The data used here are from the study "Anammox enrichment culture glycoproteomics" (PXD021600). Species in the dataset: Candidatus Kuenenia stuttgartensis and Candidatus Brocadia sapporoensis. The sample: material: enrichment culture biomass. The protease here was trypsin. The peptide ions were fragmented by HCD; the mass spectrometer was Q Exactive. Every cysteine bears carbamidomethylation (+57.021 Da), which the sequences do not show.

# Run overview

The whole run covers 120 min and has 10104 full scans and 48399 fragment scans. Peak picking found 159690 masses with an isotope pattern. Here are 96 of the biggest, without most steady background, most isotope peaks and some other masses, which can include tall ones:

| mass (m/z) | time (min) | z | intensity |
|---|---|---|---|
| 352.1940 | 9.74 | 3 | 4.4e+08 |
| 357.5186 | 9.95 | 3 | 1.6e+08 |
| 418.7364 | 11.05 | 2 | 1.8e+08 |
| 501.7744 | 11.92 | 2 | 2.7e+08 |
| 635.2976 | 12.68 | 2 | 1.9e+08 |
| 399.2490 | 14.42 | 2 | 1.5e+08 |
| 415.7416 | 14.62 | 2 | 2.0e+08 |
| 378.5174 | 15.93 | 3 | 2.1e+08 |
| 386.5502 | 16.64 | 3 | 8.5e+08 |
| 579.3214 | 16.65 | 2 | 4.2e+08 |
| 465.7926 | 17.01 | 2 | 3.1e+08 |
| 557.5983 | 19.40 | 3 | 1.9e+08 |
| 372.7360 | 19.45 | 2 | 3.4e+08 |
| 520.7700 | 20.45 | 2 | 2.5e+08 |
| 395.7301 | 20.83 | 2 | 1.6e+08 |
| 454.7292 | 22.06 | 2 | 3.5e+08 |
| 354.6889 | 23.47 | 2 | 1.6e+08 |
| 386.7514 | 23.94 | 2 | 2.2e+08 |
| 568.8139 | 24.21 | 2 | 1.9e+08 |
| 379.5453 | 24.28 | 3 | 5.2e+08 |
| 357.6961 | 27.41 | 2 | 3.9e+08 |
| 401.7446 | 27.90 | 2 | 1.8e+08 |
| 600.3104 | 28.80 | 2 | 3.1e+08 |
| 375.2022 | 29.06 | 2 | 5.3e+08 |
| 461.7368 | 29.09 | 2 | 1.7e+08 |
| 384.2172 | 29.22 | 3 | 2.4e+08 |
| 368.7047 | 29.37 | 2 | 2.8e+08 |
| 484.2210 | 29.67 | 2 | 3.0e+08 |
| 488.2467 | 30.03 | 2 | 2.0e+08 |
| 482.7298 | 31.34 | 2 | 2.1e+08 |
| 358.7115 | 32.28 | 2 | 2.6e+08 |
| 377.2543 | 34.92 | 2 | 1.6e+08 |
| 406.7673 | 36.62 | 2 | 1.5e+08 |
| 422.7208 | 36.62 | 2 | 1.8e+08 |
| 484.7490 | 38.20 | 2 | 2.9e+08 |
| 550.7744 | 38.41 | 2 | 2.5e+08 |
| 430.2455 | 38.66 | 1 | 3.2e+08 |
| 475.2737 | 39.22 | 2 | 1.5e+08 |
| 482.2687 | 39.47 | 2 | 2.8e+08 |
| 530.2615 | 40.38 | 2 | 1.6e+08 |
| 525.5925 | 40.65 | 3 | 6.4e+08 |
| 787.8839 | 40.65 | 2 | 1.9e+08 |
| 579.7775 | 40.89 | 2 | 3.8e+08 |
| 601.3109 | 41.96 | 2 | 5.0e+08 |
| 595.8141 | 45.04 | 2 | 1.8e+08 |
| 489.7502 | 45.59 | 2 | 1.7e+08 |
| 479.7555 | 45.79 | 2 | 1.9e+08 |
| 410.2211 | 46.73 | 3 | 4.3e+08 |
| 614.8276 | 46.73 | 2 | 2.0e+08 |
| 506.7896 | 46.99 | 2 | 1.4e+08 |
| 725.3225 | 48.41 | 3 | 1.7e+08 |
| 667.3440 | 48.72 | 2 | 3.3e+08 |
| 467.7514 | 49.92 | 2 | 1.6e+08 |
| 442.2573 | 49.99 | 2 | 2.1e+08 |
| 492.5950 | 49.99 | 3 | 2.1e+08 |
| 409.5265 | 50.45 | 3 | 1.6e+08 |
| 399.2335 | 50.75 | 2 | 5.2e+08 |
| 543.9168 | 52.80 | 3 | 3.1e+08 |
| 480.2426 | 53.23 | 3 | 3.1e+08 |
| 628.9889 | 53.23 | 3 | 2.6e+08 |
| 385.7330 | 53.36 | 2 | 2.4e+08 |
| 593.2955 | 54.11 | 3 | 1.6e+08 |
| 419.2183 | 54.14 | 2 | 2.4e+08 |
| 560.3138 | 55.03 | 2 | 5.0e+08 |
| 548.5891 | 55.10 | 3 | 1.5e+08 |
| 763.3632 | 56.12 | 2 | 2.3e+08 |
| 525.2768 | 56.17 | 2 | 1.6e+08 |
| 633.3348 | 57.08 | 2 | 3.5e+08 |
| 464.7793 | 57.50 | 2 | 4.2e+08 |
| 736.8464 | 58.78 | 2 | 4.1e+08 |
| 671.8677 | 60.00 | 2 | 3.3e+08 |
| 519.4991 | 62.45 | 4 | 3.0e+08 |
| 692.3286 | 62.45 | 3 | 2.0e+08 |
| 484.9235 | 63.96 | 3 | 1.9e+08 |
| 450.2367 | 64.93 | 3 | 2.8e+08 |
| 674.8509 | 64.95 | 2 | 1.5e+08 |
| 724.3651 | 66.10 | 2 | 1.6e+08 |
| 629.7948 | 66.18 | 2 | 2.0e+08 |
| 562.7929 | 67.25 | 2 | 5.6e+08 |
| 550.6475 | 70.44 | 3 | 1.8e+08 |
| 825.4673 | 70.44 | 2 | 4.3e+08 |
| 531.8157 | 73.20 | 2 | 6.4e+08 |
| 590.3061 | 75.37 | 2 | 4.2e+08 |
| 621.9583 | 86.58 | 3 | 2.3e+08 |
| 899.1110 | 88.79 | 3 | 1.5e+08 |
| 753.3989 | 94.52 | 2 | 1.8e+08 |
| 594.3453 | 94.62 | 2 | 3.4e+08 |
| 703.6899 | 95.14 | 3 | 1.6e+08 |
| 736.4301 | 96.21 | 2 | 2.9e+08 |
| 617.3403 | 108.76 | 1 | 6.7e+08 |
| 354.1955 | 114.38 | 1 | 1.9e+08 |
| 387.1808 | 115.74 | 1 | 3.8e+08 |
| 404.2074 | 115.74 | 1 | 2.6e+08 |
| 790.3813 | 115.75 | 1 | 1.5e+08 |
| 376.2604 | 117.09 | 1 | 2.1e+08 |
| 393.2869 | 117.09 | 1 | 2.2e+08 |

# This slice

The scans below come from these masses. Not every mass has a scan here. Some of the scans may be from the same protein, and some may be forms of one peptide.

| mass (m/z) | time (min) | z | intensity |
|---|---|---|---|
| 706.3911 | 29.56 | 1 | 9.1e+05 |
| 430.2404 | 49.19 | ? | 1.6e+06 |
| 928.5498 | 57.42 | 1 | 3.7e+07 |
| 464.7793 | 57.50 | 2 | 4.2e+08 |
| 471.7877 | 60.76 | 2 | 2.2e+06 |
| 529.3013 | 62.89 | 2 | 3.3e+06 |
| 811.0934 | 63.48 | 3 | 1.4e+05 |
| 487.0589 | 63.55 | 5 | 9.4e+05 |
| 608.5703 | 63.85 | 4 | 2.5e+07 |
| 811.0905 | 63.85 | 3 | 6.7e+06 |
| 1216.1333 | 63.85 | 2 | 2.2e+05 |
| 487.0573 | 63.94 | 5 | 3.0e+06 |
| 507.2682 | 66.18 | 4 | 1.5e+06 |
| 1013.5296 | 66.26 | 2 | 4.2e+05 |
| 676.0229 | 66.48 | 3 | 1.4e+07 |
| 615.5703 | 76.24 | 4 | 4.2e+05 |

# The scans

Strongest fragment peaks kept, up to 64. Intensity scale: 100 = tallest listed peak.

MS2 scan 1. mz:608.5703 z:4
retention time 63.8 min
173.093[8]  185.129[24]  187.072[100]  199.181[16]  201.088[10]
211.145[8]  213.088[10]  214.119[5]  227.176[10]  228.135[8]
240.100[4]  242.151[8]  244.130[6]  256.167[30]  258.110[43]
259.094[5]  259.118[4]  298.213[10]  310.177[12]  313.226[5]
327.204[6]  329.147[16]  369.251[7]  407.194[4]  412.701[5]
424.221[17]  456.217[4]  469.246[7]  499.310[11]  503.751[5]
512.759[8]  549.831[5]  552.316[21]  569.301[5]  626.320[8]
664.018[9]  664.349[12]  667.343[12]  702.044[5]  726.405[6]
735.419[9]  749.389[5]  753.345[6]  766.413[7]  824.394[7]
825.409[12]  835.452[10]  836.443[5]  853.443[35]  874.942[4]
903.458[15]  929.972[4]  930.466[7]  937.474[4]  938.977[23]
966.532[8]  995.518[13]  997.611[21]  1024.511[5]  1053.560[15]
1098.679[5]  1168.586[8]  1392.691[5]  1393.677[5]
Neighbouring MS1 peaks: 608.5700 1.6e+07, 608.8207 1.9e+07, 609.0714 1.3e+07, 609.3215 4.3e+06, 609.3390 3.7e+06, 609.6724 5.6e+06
First choice: DAAAILAGVKESHDSISVDKNYK - 0.99
Peaks accounted for: 310.177 is y2, 424.221 is y3, 552.316 is y4, 667.343 is y5, 766.413 is y6, 853.443 is y7, 966.532 is y8, 1053.560 is y9, 1168.586 is y10, 1392.691 is y12, 825.409 is y14 2+, 874.942 is y15 2+, 903.458 is y16 2+, 938.977 is y17 2+, 626.320 is y17 3+, 995.518 is y18 2+, 664.018 is y18 3+, 187.072 is b2, 258.110 is b3, 329.147 is b4, 407.194 is y3-NH3, 749.389 is y6-NH3, 929.972 is y17-H2O 2+, 930.466 is y17-NH3 2+, 240.100 is b3-H2O, 185.129 is int(AI), 199.181 is int(IL-CO), 214.119 is int(AAA), 227.176 is int(IL), 228.135 is int(AGV), 242.151 is int(LAG), 244.130 is int(DK), 256.167 is int(AAI), 298.213 is int(AIL), 327.204 is int(AAAI), 369.251 is int(AAIL), 664.349 is y18 3+ isotope

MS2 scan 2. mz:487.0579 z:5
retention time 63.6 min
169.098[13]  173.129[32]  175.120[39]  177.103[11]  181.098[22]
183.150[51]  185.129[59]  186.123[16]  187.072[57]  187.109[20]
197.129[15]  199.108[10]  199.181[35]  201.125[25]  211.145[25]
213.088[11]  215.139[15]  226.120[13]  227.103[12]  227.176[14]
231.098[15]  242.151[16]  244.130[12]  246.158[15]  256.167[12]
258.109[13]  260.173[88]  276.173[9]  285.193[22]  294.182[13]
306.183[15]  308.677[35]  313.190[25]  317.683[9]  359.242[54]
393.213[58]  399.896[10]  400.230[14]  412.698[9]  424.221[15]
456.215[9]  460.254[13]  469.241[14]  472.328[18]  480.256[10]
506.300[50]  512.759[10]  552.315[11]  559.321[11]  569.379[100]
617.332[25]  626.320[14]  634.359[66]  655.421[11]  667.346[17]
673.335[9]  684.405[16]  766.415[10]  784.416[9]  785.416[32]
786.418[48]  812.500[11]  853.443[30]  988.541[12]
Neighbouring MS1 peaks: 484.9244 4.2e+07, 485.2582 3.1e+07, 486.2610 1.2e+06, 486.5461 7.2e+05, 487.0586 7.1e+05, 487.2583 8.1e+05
Same neutral mass as scan 1, at another charge and at about the same time. Shared peaks include scan 1's b2, b3, y3, y4, y5, y6, y7 and y17 3+.
First choice: DAAAILAGVKESHDSISVDKNYK - 0.90
Peaks accounted for: 424.221 is y3, 552.315 is y4, 667.346 is y5, 766.415 is y6, 853.443 is y7, 626.320 is y17 3+, 187.072 is b2, 258.109 is b3

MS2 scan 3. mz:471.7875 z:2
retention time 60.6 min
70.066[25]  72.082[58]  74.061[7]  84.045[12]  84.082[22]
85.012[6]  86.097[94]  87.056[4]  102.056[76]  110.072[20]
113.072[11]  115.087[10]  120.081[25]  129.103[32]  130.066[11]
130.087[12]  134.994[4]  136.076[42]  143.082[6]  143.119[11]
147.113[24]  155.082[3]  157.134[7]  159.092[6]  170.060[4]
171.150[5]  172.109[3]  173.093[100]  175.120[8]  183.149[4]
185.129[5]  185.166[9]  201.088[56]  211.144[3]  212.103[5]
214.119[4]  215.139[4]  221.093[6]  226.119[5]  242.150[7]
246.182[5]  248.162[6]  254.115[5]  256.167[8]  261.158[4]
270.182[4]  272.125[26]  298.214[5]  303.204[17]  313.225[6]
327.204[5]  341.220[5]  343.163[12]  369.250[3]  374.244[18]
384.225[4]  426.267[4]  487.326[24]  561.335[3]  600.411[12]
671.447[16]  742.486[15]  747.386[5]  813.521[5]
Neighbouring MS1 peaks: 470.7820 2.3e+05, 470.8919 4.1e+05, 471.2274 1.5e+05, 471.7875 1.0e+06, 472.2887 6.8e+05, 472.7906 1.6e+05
First choice: unidentified

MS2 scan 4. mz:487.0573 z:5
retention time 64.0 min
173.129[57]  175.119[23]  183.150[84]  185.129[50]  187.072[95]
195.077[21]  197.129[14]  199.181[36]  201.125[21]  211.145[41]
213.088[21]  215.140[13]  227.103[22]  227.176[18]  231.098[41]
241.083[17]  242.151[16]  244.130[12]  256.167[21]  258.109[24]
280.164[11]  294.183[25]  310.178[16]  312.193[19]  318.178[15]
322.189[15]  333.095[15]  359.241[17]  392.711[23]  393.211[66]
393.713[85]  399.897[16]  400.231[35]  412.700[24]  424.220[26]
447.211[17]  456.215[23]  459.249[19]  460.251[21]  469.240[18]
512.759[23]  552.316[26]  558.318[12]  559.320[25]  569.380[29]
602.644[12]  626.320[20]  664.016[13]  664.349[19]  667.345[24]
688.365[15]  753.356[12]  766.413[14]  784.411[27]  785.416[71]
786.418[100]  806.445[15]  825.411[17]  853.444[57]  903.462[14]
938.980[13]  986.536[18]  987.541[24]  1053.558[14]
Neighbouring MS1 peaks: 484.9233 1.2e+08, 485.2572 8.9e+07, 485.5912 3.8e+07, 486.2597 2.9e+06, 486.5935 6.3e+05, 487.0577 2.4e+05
The same neutral mass as scan 1, in a different charge state and at about the same time. Recurring here: that scan's y6, y7, y9, y14 2+, y16 2+, y17 2+, y17 3+ and y18 3+.
First choice: DAAAILAGVKESHDSISVDKNYK - 0.99
Peaks accounted for: 310.178 is y2, 424.220 is y3, 552.316 is y4, 667.345 is y5, 766.413 is y6, 853.444 is y7, 1053.558 is y9, 825.411 is y14 2+, 903.462 is y16 2+, 602.644 is y16 3+, 938.980 is y17 2+, 626.320 is y17 3+, 664.016 is y18 3+, 187.072 is b2, 258.109 is b3, 242.151 is int(LAG), 256.167 is int(AAI), 664.349 is y18 3+ isotope

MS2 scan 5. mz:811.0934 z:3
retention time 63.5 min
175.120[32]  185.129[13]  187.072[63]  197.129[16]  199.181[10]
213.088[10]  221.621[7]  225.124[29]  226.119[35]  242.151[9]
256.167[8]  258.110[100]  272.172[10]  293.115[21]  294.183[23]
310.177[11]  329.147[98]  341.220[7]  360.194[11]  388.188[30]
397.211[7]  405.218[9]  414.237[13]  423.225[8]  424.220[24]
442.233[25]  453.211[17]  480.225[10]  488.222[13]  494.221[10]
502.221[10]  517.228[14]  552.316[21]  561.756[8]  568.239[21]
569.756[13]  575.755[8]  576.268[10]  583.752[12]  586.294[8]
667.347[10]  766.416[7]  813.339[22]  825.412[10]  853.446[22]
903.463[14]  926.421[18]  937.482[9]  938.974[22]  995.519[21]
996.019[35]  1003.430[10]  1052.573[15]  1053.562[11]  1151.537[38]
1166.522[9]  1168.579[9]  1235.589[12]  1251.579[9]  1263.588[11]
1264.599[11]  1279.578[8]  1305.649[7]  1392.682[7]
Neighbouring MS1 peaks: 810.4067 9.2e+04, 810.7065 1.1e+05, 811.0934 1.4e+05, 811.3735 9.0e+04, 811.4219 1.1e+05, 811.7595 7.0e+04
The same neutral mass as scan 2, in a different charge state and at about the same time. The peaks in common include scan 2's b2, b3, y3, y4, y5, y6 and y7.
First choice: DAAAILAGVKESHDSISVDKNYK - 0.99
Peaks accounted for: 310.177 is y2, 424.220 is y3, 552.316 is y4, 667.347 is y5, 766.416 is y6, 853.446 is y7, 1053.562 is y9, 1305.649 is y11, 1392.682 is y12, 825.412 is y14 2+, 903.463 is y16 2+, 938.974 is y17 2+, 995.519 is y18 2+, 187.072 is b2, 258.110 is b3, 329.147 is b4, 442.233 is b5, 996.019 is b20-NH3 2+, 414.237 is a5, 185.129 is int(AI), 242.151 is int(LAG), 256.167 is int(AAI), 341.220 is int(LAGV), 453.211 is int(HDSI)

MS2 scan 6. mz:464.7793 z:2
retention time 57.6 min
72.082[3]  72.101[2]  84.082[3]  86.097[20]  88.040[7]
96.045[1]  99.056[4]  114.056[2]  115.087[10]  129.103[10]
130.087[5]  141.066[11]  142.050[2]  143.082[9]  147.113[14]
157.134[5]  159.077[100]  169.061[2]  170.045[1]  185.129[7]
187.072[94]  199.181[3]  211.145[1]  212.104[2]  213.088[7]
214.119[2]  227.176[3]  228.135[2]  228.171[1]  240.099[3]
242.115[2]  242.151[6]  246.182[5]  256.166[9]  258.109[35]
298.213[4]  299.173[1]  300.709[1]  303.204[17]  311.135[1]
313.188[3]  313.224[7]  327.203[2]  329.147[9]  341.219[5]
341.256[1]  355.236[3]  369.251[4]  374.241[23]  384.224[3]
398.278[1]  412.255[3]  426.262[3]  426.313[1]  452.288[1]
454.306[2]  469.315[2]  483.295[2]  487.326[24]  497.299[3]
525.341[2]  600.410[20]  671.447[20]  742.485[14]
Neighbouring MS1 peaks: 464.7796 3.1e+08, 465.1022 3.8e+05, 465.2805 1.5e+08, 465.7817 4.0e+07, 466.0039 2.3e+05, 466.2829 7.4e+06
Against scan 1, this peptide measures about 1502.71 Da lighter. The peaks in common include scan 1's b2, b3 and b4.
First choice: DAAAILAGVK - 0.99
Peaks accounted for: 147.113 is y1, 246.182 is y2, 303.204 is y3, 374.241 is y4, 487.326 is y5, 600.410 is y6, 300.709 is y6 2+, 671.447 is y7, 742.485 is y8, 187.072 is b2, 258.109 is b3, 329.147 is b4, 129.103 is y1-H2O, 130.087 is y1-NH3, 228.171 is y2-H2O, 169.061 is b2-H2O, 240.099 is b3-H2O, 311.135 is b4-H2O, 88.040 is a1, 159.077 is a2, 115.087 is int(AA-CO), 143.082 is int(AA), 157.134 is int(AI-CO), 185.129 is int(AI), 199.181 is int(IL-CO), 214.119 is int(AAA), 227.176 is int(IL), 228.135 is int(AGV), 242.151 is int(LAG), 256.166 is int(AAI), 298.213 is int(AIL), 327.203 is int(AAAI), 341.219 is int(LAGV), 355.236 is int(ILAG), 369.251 is int(AAIL), 72.082 is immonium V, 84.082 is immonium K-NH3, 86.097 is immonium L/I

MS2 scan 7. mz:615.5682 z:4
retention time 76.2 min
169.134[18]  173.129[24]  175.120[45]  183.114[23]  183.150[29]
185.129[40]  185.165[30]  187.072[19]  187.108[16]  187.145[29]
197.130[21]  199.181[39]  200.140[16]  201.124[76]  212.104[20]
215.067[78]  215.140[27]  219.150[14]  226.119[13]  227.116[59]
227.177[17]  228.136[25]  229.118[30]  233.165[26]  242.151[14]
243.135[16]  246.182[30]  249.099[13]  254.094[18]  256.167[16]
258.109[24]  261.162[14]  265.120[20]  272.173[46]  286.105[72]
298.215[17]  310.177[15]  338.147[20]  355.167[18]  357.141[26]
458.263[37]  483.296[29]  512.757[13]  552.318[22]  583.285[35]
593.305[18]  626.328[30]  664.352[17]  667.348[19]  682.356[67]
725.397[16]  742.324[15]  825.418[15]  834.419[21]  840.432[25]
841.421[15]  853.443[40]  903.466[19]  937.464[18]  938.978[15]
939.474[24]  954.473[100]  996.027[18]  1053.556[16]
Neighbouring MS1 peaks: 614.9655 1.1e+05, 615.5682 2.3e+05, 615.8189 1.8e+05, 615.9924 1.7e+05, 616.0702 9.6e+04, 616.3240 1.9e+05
Compared with scan 5, this peptide measures about 27.99 Da heavier. Recurring here: scan 5's y2, y4, y5, y7, y9, y14 2+, y16 2+ and y17 2+. Moved by the same mass: that scan's b4 to 357.141.
First choice: [Formyl]-DAAAILAGVKESHDSISVDKNYK - 0.75
Peaks accounted for: 310.177 is y2, 552.318 is y4, 667.348 is y5, 853.443 is y7, 1053.556 is y9, 825.418 is y14 2+, 903.466 is y16 2+, 938.978 is y17 2+, 626.328 is y17 3+, 725.397 is y20 3+, 215.067 is b2, 286.105 is b3, 357.141 is b4, 954.473 is b19 2+, 187.072 is a2, 258.109 is a3, 228.136 is int(AGV), 242.151 is int(LAG), 256.167 is int(AAI), 298.215 is int(AIL), 939.474 is y17 2+ isotope

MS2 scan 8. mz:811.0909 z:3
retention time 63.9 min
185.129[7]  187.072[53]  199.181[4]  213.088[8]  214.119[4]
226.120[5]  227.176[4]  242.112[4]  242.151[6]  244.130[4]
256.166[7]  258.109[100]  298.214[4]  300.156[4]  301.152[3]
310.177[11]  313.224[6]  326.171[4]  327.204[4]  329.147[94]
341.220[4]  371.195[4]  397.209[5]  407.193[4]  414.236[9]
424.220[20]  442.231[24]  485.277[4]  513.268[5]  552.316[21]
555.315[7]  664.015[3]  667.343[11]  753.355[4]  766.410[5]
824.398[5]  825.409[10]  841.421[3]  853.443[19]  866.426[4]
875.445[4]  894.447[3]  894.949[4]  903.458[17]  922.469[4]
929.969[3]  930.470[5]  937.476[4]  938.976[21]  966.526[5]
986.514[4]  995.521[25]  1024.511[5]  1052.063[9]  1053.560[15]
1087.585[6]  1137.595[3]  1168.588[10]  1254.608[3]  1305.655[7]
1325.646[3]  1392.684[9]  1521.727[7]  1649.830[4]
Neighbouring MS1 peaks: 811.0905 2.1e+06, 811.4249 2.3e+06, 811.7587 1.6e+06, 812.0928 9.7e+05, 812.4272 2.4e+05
The same neutral mass as scan 4, at another charge and at about the same time. Shared peaks include scan 4's y4, y5, y6, y7, y9, y14 2+, y16 2+ and y17 2+.
First choice: DAAAILAGVKESHDSISVDKNYK - 0.99
Peaks accounted for: 310.177 is y2, 424.220 is y3, 552.316 is y4, 667.343 is y5, 766.410 is y6, 853.443 is y7, 966.526 is y8, 1053.560 is y9, 1168.588 is y10, 1305.655 is y11, 1392.684 is y12, 1521.727 is y13, 1649.830 is y14, 825.409 is y14 2+, 903.458 is y16 2+, 938.976 is y17 2+, 995.521 is y18 2+, 1052.063 is y19 2+, 1087.585 is y20 2+, 187.072 is b2, 258.109 is b3, 329.147 is b4, 442.231 is b5, 555.315 is b6, 407.193 is y3-NH3, 866.426 is y15-NH3 2+, 894.447 is y16-H2O 2+, 894.949 is y16-NH3 2+, 929.969 is y17-H2O 2+, 930.470 is y17-NH3 2+, 986.514 is y18-H2O 2+, 301.152 is a4, 414.236 is a5, 185.129 is int(AI), 199.181 is int(IL-CO), 214.119 is int(AAA), 227.176 is int(IL), 242.151 is int(LAG), 244.130 is int(DK), 256.166 is int(AAI), 298.214 is int(AIL), 327.204 is int(AAAI), 341.220 is int(LAGV)

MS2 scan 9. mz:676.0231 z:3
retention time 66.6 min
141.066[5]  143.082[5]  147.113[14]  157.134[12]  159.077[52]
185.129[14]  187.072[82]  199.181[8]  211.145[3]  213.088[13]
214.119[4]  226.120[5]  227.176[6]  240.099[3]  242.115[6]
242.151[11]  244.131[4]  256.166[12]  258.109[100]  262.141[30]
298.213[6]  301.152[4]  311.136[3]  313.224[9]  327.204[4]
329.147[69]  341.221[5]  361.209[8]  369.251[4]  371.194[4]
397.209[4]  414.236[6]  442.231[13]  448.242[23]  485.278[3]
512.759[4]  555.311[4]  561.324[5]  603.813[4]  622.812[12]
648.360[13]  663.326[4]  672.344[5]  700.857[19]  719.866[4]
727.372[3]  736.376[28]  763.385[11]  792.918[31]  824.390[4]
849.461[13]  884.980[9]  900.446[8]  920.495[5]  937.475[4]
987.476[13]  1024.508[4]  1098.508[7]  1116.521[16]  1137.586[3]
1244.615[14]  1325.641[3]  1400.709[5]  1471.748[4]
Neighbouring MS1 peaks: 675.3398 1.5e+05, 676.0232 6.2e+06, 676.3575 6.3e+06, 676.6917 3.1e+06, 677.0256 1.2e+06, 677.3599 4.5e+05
Relative to scan 4, this peptide measures about 405.20 Da lighter. Recurring here: that scan's b2 and b3. Shifted by that mass: that scan's y4 to 147.113 (y1 here), y5 to 262.141 (y2 here), y6 to 361.209 (y3 here), y7 to 448.242 (y4 here), y9 to 648.360 (y6 here).
First choice: DAAAILAGVKESHDSISVDK - 0.99
Peaks accounted for: 147.113 is y1, 262.141 is y2, 361.209 is y3, 448.242 is y4, 561.324 is y5, 648.360 is y6, 763.385 is y7, 900.446 is y8, 987.476 is y9, 1116.521 is y10, 1244.615 is y11, 622.812 is y11 2+, 672.344 is y12 2+, 1400.709 is y13, 700.857 is y13 2+, 1471.748 is y14, 736.376 is y14 2+, 792.918 is y15 2+, 849.461 is y16 2+, 884.980 is y17 2+, 920.495 is y18 2+, 187.072 is b2, 258.109 is b3, 329.147 is b4, 442.231 is b5, 555.311 is b6, 244.131 is y2-H2O, 1098.508 is y10-H2O, 727.372 is y14-H2O 2+, 240.099 is b3-H2O, 311.136 is b4-H2O, 159.077 is a2, 301.152 is a4, 414.236 is a5, 143.082 is int(AA), 157.134 is int(AI-CO), 185.129 is int(AI), 199.181 is int(IL-CO), 214.119 is int(AAA), 227.176 is int(IL), 242.151 is int(LAG), 256.166 is int(AAI), 298.213 is int(AIL), 327.204 is int(AAAI), 341.221 is int(LAGV), 369.251 is int(AAIL)

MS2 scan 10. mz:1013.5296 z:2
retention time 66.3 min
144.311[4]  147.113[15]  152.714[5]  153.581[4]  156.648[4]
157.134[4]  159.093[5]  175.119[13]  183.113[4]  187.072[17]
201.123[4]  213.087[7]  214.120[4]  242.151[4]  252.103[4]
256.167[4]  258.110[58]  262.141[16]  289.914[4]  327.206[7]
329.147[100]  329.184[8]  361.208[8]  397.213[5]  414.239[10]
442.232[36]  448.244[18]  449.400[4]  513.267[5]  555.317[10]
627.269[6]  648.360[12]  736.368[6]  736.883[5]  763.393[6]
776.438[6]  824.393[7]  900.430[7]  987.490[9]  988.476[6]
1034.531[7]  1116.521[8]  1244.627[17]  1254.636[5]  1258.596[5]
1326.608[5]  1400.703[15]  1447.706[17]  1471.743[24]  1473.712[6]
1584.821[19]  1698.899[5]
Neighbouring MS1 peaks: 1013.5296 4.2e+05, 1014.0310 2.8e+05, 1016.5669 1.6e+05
The same neutral mass as scan 9, in a different charge state and at about the same time. The peaks in common include scan 9's y6, y7, y9, y10, y11, y13, y14 and y14 2+.
First choice: DAAAILAGVKESHDSISVDK - 0.99
Peaks accounted for: 147.113 is y1, 262.141 is y2, 361.208 is y3, 448.244 is y4, 648.360 is y6, 763.393 is y7, 987.490 is y9, 1116.521 is y10, 1244.627 is y11, 1400.703 is y13, 1471.743 is y14, 736.368 is y14 2+, 1584.821 is y15, 187.072 is b2, 258.110 is b3, 329.147 is b4, 442.232 is b5, 555.317 is b6, 1447.706 is b15-H2O, 414.239 is a5, 183.113 is int(SI-H2O), 201.123 is int(SI), 214.120 is int(AAA), 242.151 is int(LAG), 256.167 is int(AAI), 327.206 is int(AAAI)

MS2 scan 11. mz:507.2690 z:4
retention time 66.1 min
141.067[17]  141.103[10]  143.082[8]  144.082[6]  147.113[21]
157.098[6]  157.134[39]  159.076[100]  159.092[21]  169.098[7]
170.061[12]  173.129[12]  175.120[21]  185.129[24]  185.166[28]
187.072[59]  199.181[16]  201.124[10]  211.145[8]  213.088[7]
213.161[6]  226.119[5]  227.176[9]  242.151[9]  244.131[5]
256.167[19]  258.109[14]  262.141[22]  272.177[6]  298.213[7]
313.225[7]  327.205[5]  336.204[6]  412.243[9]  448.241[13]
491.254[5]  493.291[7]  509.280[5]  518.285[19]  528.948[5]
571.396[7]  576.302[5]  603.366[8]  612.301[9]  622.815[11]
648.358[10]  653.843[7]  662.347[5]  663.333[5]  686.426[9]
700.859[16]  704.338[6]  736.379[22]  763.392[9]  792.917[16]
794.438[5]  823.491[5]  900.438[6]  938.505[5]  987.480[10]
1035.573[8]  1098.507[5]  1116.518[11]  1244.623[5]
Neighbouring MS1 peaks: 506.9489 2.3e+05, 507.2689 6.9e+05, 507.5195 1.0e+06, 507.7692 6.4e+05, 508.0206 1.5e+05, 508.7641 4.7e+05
Same neutral mass as scan 9, in a different charge state and at about the same time. The peaks in common include scan 9's y8, y9, y10, y11, y11 2+, y13 2+, y14 2+ and y15 2+.
First choice: DAAAILAGVKESHDSISVDK - 0.99
Peaks accounted for: 147.113 is y1, 262.141 is y2, 448.241 is y4, 648.358 is y6, 763.392 is y7, 900.438 is y8, 987.480 is y9, 1116.518 is y10, 1244.623 is y11, 622.815 is y11 2+, 700.859 is y13 2+, 736.379 is y14 2+, 491.254 is y14 3+, 792.917 is y15 2+, 528.948 is y15 3+, 187.072 is b2, 258.109 is b3, 244.131 is y2-H2O, 1098.507 is y10-H2O, 663.333 is y12-H2O 2+, 159.076 is a2, 143.082 is int(AA), 157.098 is int(GV), 157.134 is int(AI-CO), 173.129 is int(SI-CO), 185.129 is int(AI), 199.181 is int(IL-CO), 201.124 is int(SI), 227.176 is int(IL), 242.151 is int(LAG), 256.167 is int(AAI), 298.213 is int(AIL), 327.205 is int(AAAI)

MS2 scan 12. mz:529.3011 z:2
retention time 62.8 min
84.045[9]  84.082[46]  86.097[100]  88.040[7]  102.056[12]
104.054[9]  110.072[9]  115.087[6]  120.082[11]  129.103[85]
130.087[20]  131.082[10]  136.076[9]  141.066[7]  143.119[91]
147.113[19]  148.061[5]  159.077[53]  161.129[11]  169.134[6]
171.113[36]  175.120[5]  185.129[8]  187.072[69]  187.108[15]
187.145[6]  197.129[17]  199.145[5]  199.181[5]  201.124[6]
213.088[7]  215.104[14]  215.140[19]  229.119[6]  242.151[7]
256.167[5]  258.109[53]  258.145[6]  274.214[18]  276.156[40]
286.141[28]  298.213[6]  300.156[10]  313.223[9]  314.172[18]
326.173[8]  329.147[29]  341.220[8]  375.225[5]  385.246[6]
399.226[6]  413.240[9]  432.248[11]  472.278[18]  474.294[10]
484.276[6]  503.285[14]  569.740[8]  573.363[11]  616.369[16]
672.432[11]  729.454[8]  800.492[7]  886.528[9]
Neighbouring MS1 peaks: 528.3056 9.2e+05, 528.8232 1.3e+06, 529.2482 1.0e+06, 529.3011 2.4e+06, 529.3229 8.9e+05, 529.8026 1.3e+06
Relative to scan 6, this peptide measures about 129.04 Da heavier. The peaks in common include that scan's b2, b3 and b4. Moved by the same mass: that scan's y1 to 276.156 (y2 here), y2 to 375.225 (y3 here), y3 to 432.248 (y4 here), y4 to 503.285 (y5 here), y5 to 616.369 (y6 here).
First choice: DAAAILAGVKE - 0.99
Peaks accounted for: 148.061 is y1, 276.156 is y2, 375.225 is y3, 432.248 is y4, 503.285 is y5, 616.369 is y6, 729.454 is y7, 800.492 is y8, 187.072 is b2, 258.109 is b3, 329.147 is b4, 258.145 is y2-H2O, 88.040 is a1, 159.077 is a2, 242.151 is int(LAG), 256.167 is int(AAI), 298.213 is int(AIL), 341.220 is int(LAGV), 84.045 is immonium E-H2O, 84.082 is immonium K-NH3, 86.097 is immonium L/I, 102.056 is immonium E

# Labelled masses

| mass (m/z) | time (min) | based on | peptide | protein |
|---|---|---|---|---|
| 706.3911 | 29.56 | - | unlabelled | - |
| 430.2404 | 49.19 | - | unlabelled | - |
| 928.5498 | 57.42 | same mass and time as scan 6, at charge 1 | DAAAILAGVK | naxL |
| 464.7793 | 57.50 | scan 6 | DAAAILAGVK | naxL |
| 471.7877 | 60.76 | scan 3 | unlabelled | - |
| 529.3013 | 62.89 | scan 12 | DAAAILAGVKE | naxL |
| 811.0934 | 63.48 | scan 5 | DAAAILAGVKESHDSISVDKNYK | naxL |
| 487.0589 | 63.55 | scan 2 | DAAAILAGVKESHDSISVDKNYK | naxL |
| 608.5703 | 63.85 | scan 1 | DAAAILAGVKESHDSISVDKNYK | naxL |
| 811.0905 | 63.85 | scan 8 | DAAAILAGVKESHDSISVDKNYK | naxL |
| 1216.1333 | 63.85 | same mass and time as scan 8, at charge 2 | DAAAILAGVKESHDSISVDKNYK | naxL |
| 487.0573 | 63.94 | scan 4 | DAAAILAGVKESHDSISVDKNYK | naxL |
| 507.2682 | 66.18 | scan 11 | DAAAILAGVKESHDSISVDK | naxL |
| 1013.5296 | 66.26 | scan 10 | DAAAILAGVKESHDSISVDK | naxL |
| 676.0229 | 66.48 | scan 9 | DAAAILAGVKESHDSISVDK | naxL |
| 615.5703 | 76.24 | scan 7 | [Formyl]-DAAAILAGVKESHDSISVDKNYK (uncertain) | naxL, if the peptide is right |

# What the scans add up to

- Scans 1, 2, 4, 5, 6, 8, 9, 10, 11 and 12: 4 peptides of Small soluble cyt c (naxL, Q1Q7P4, Kuenenia stuttgartiensis). These scans cover residues 62-84 of its 135 residues. Scan 7 may belong here too.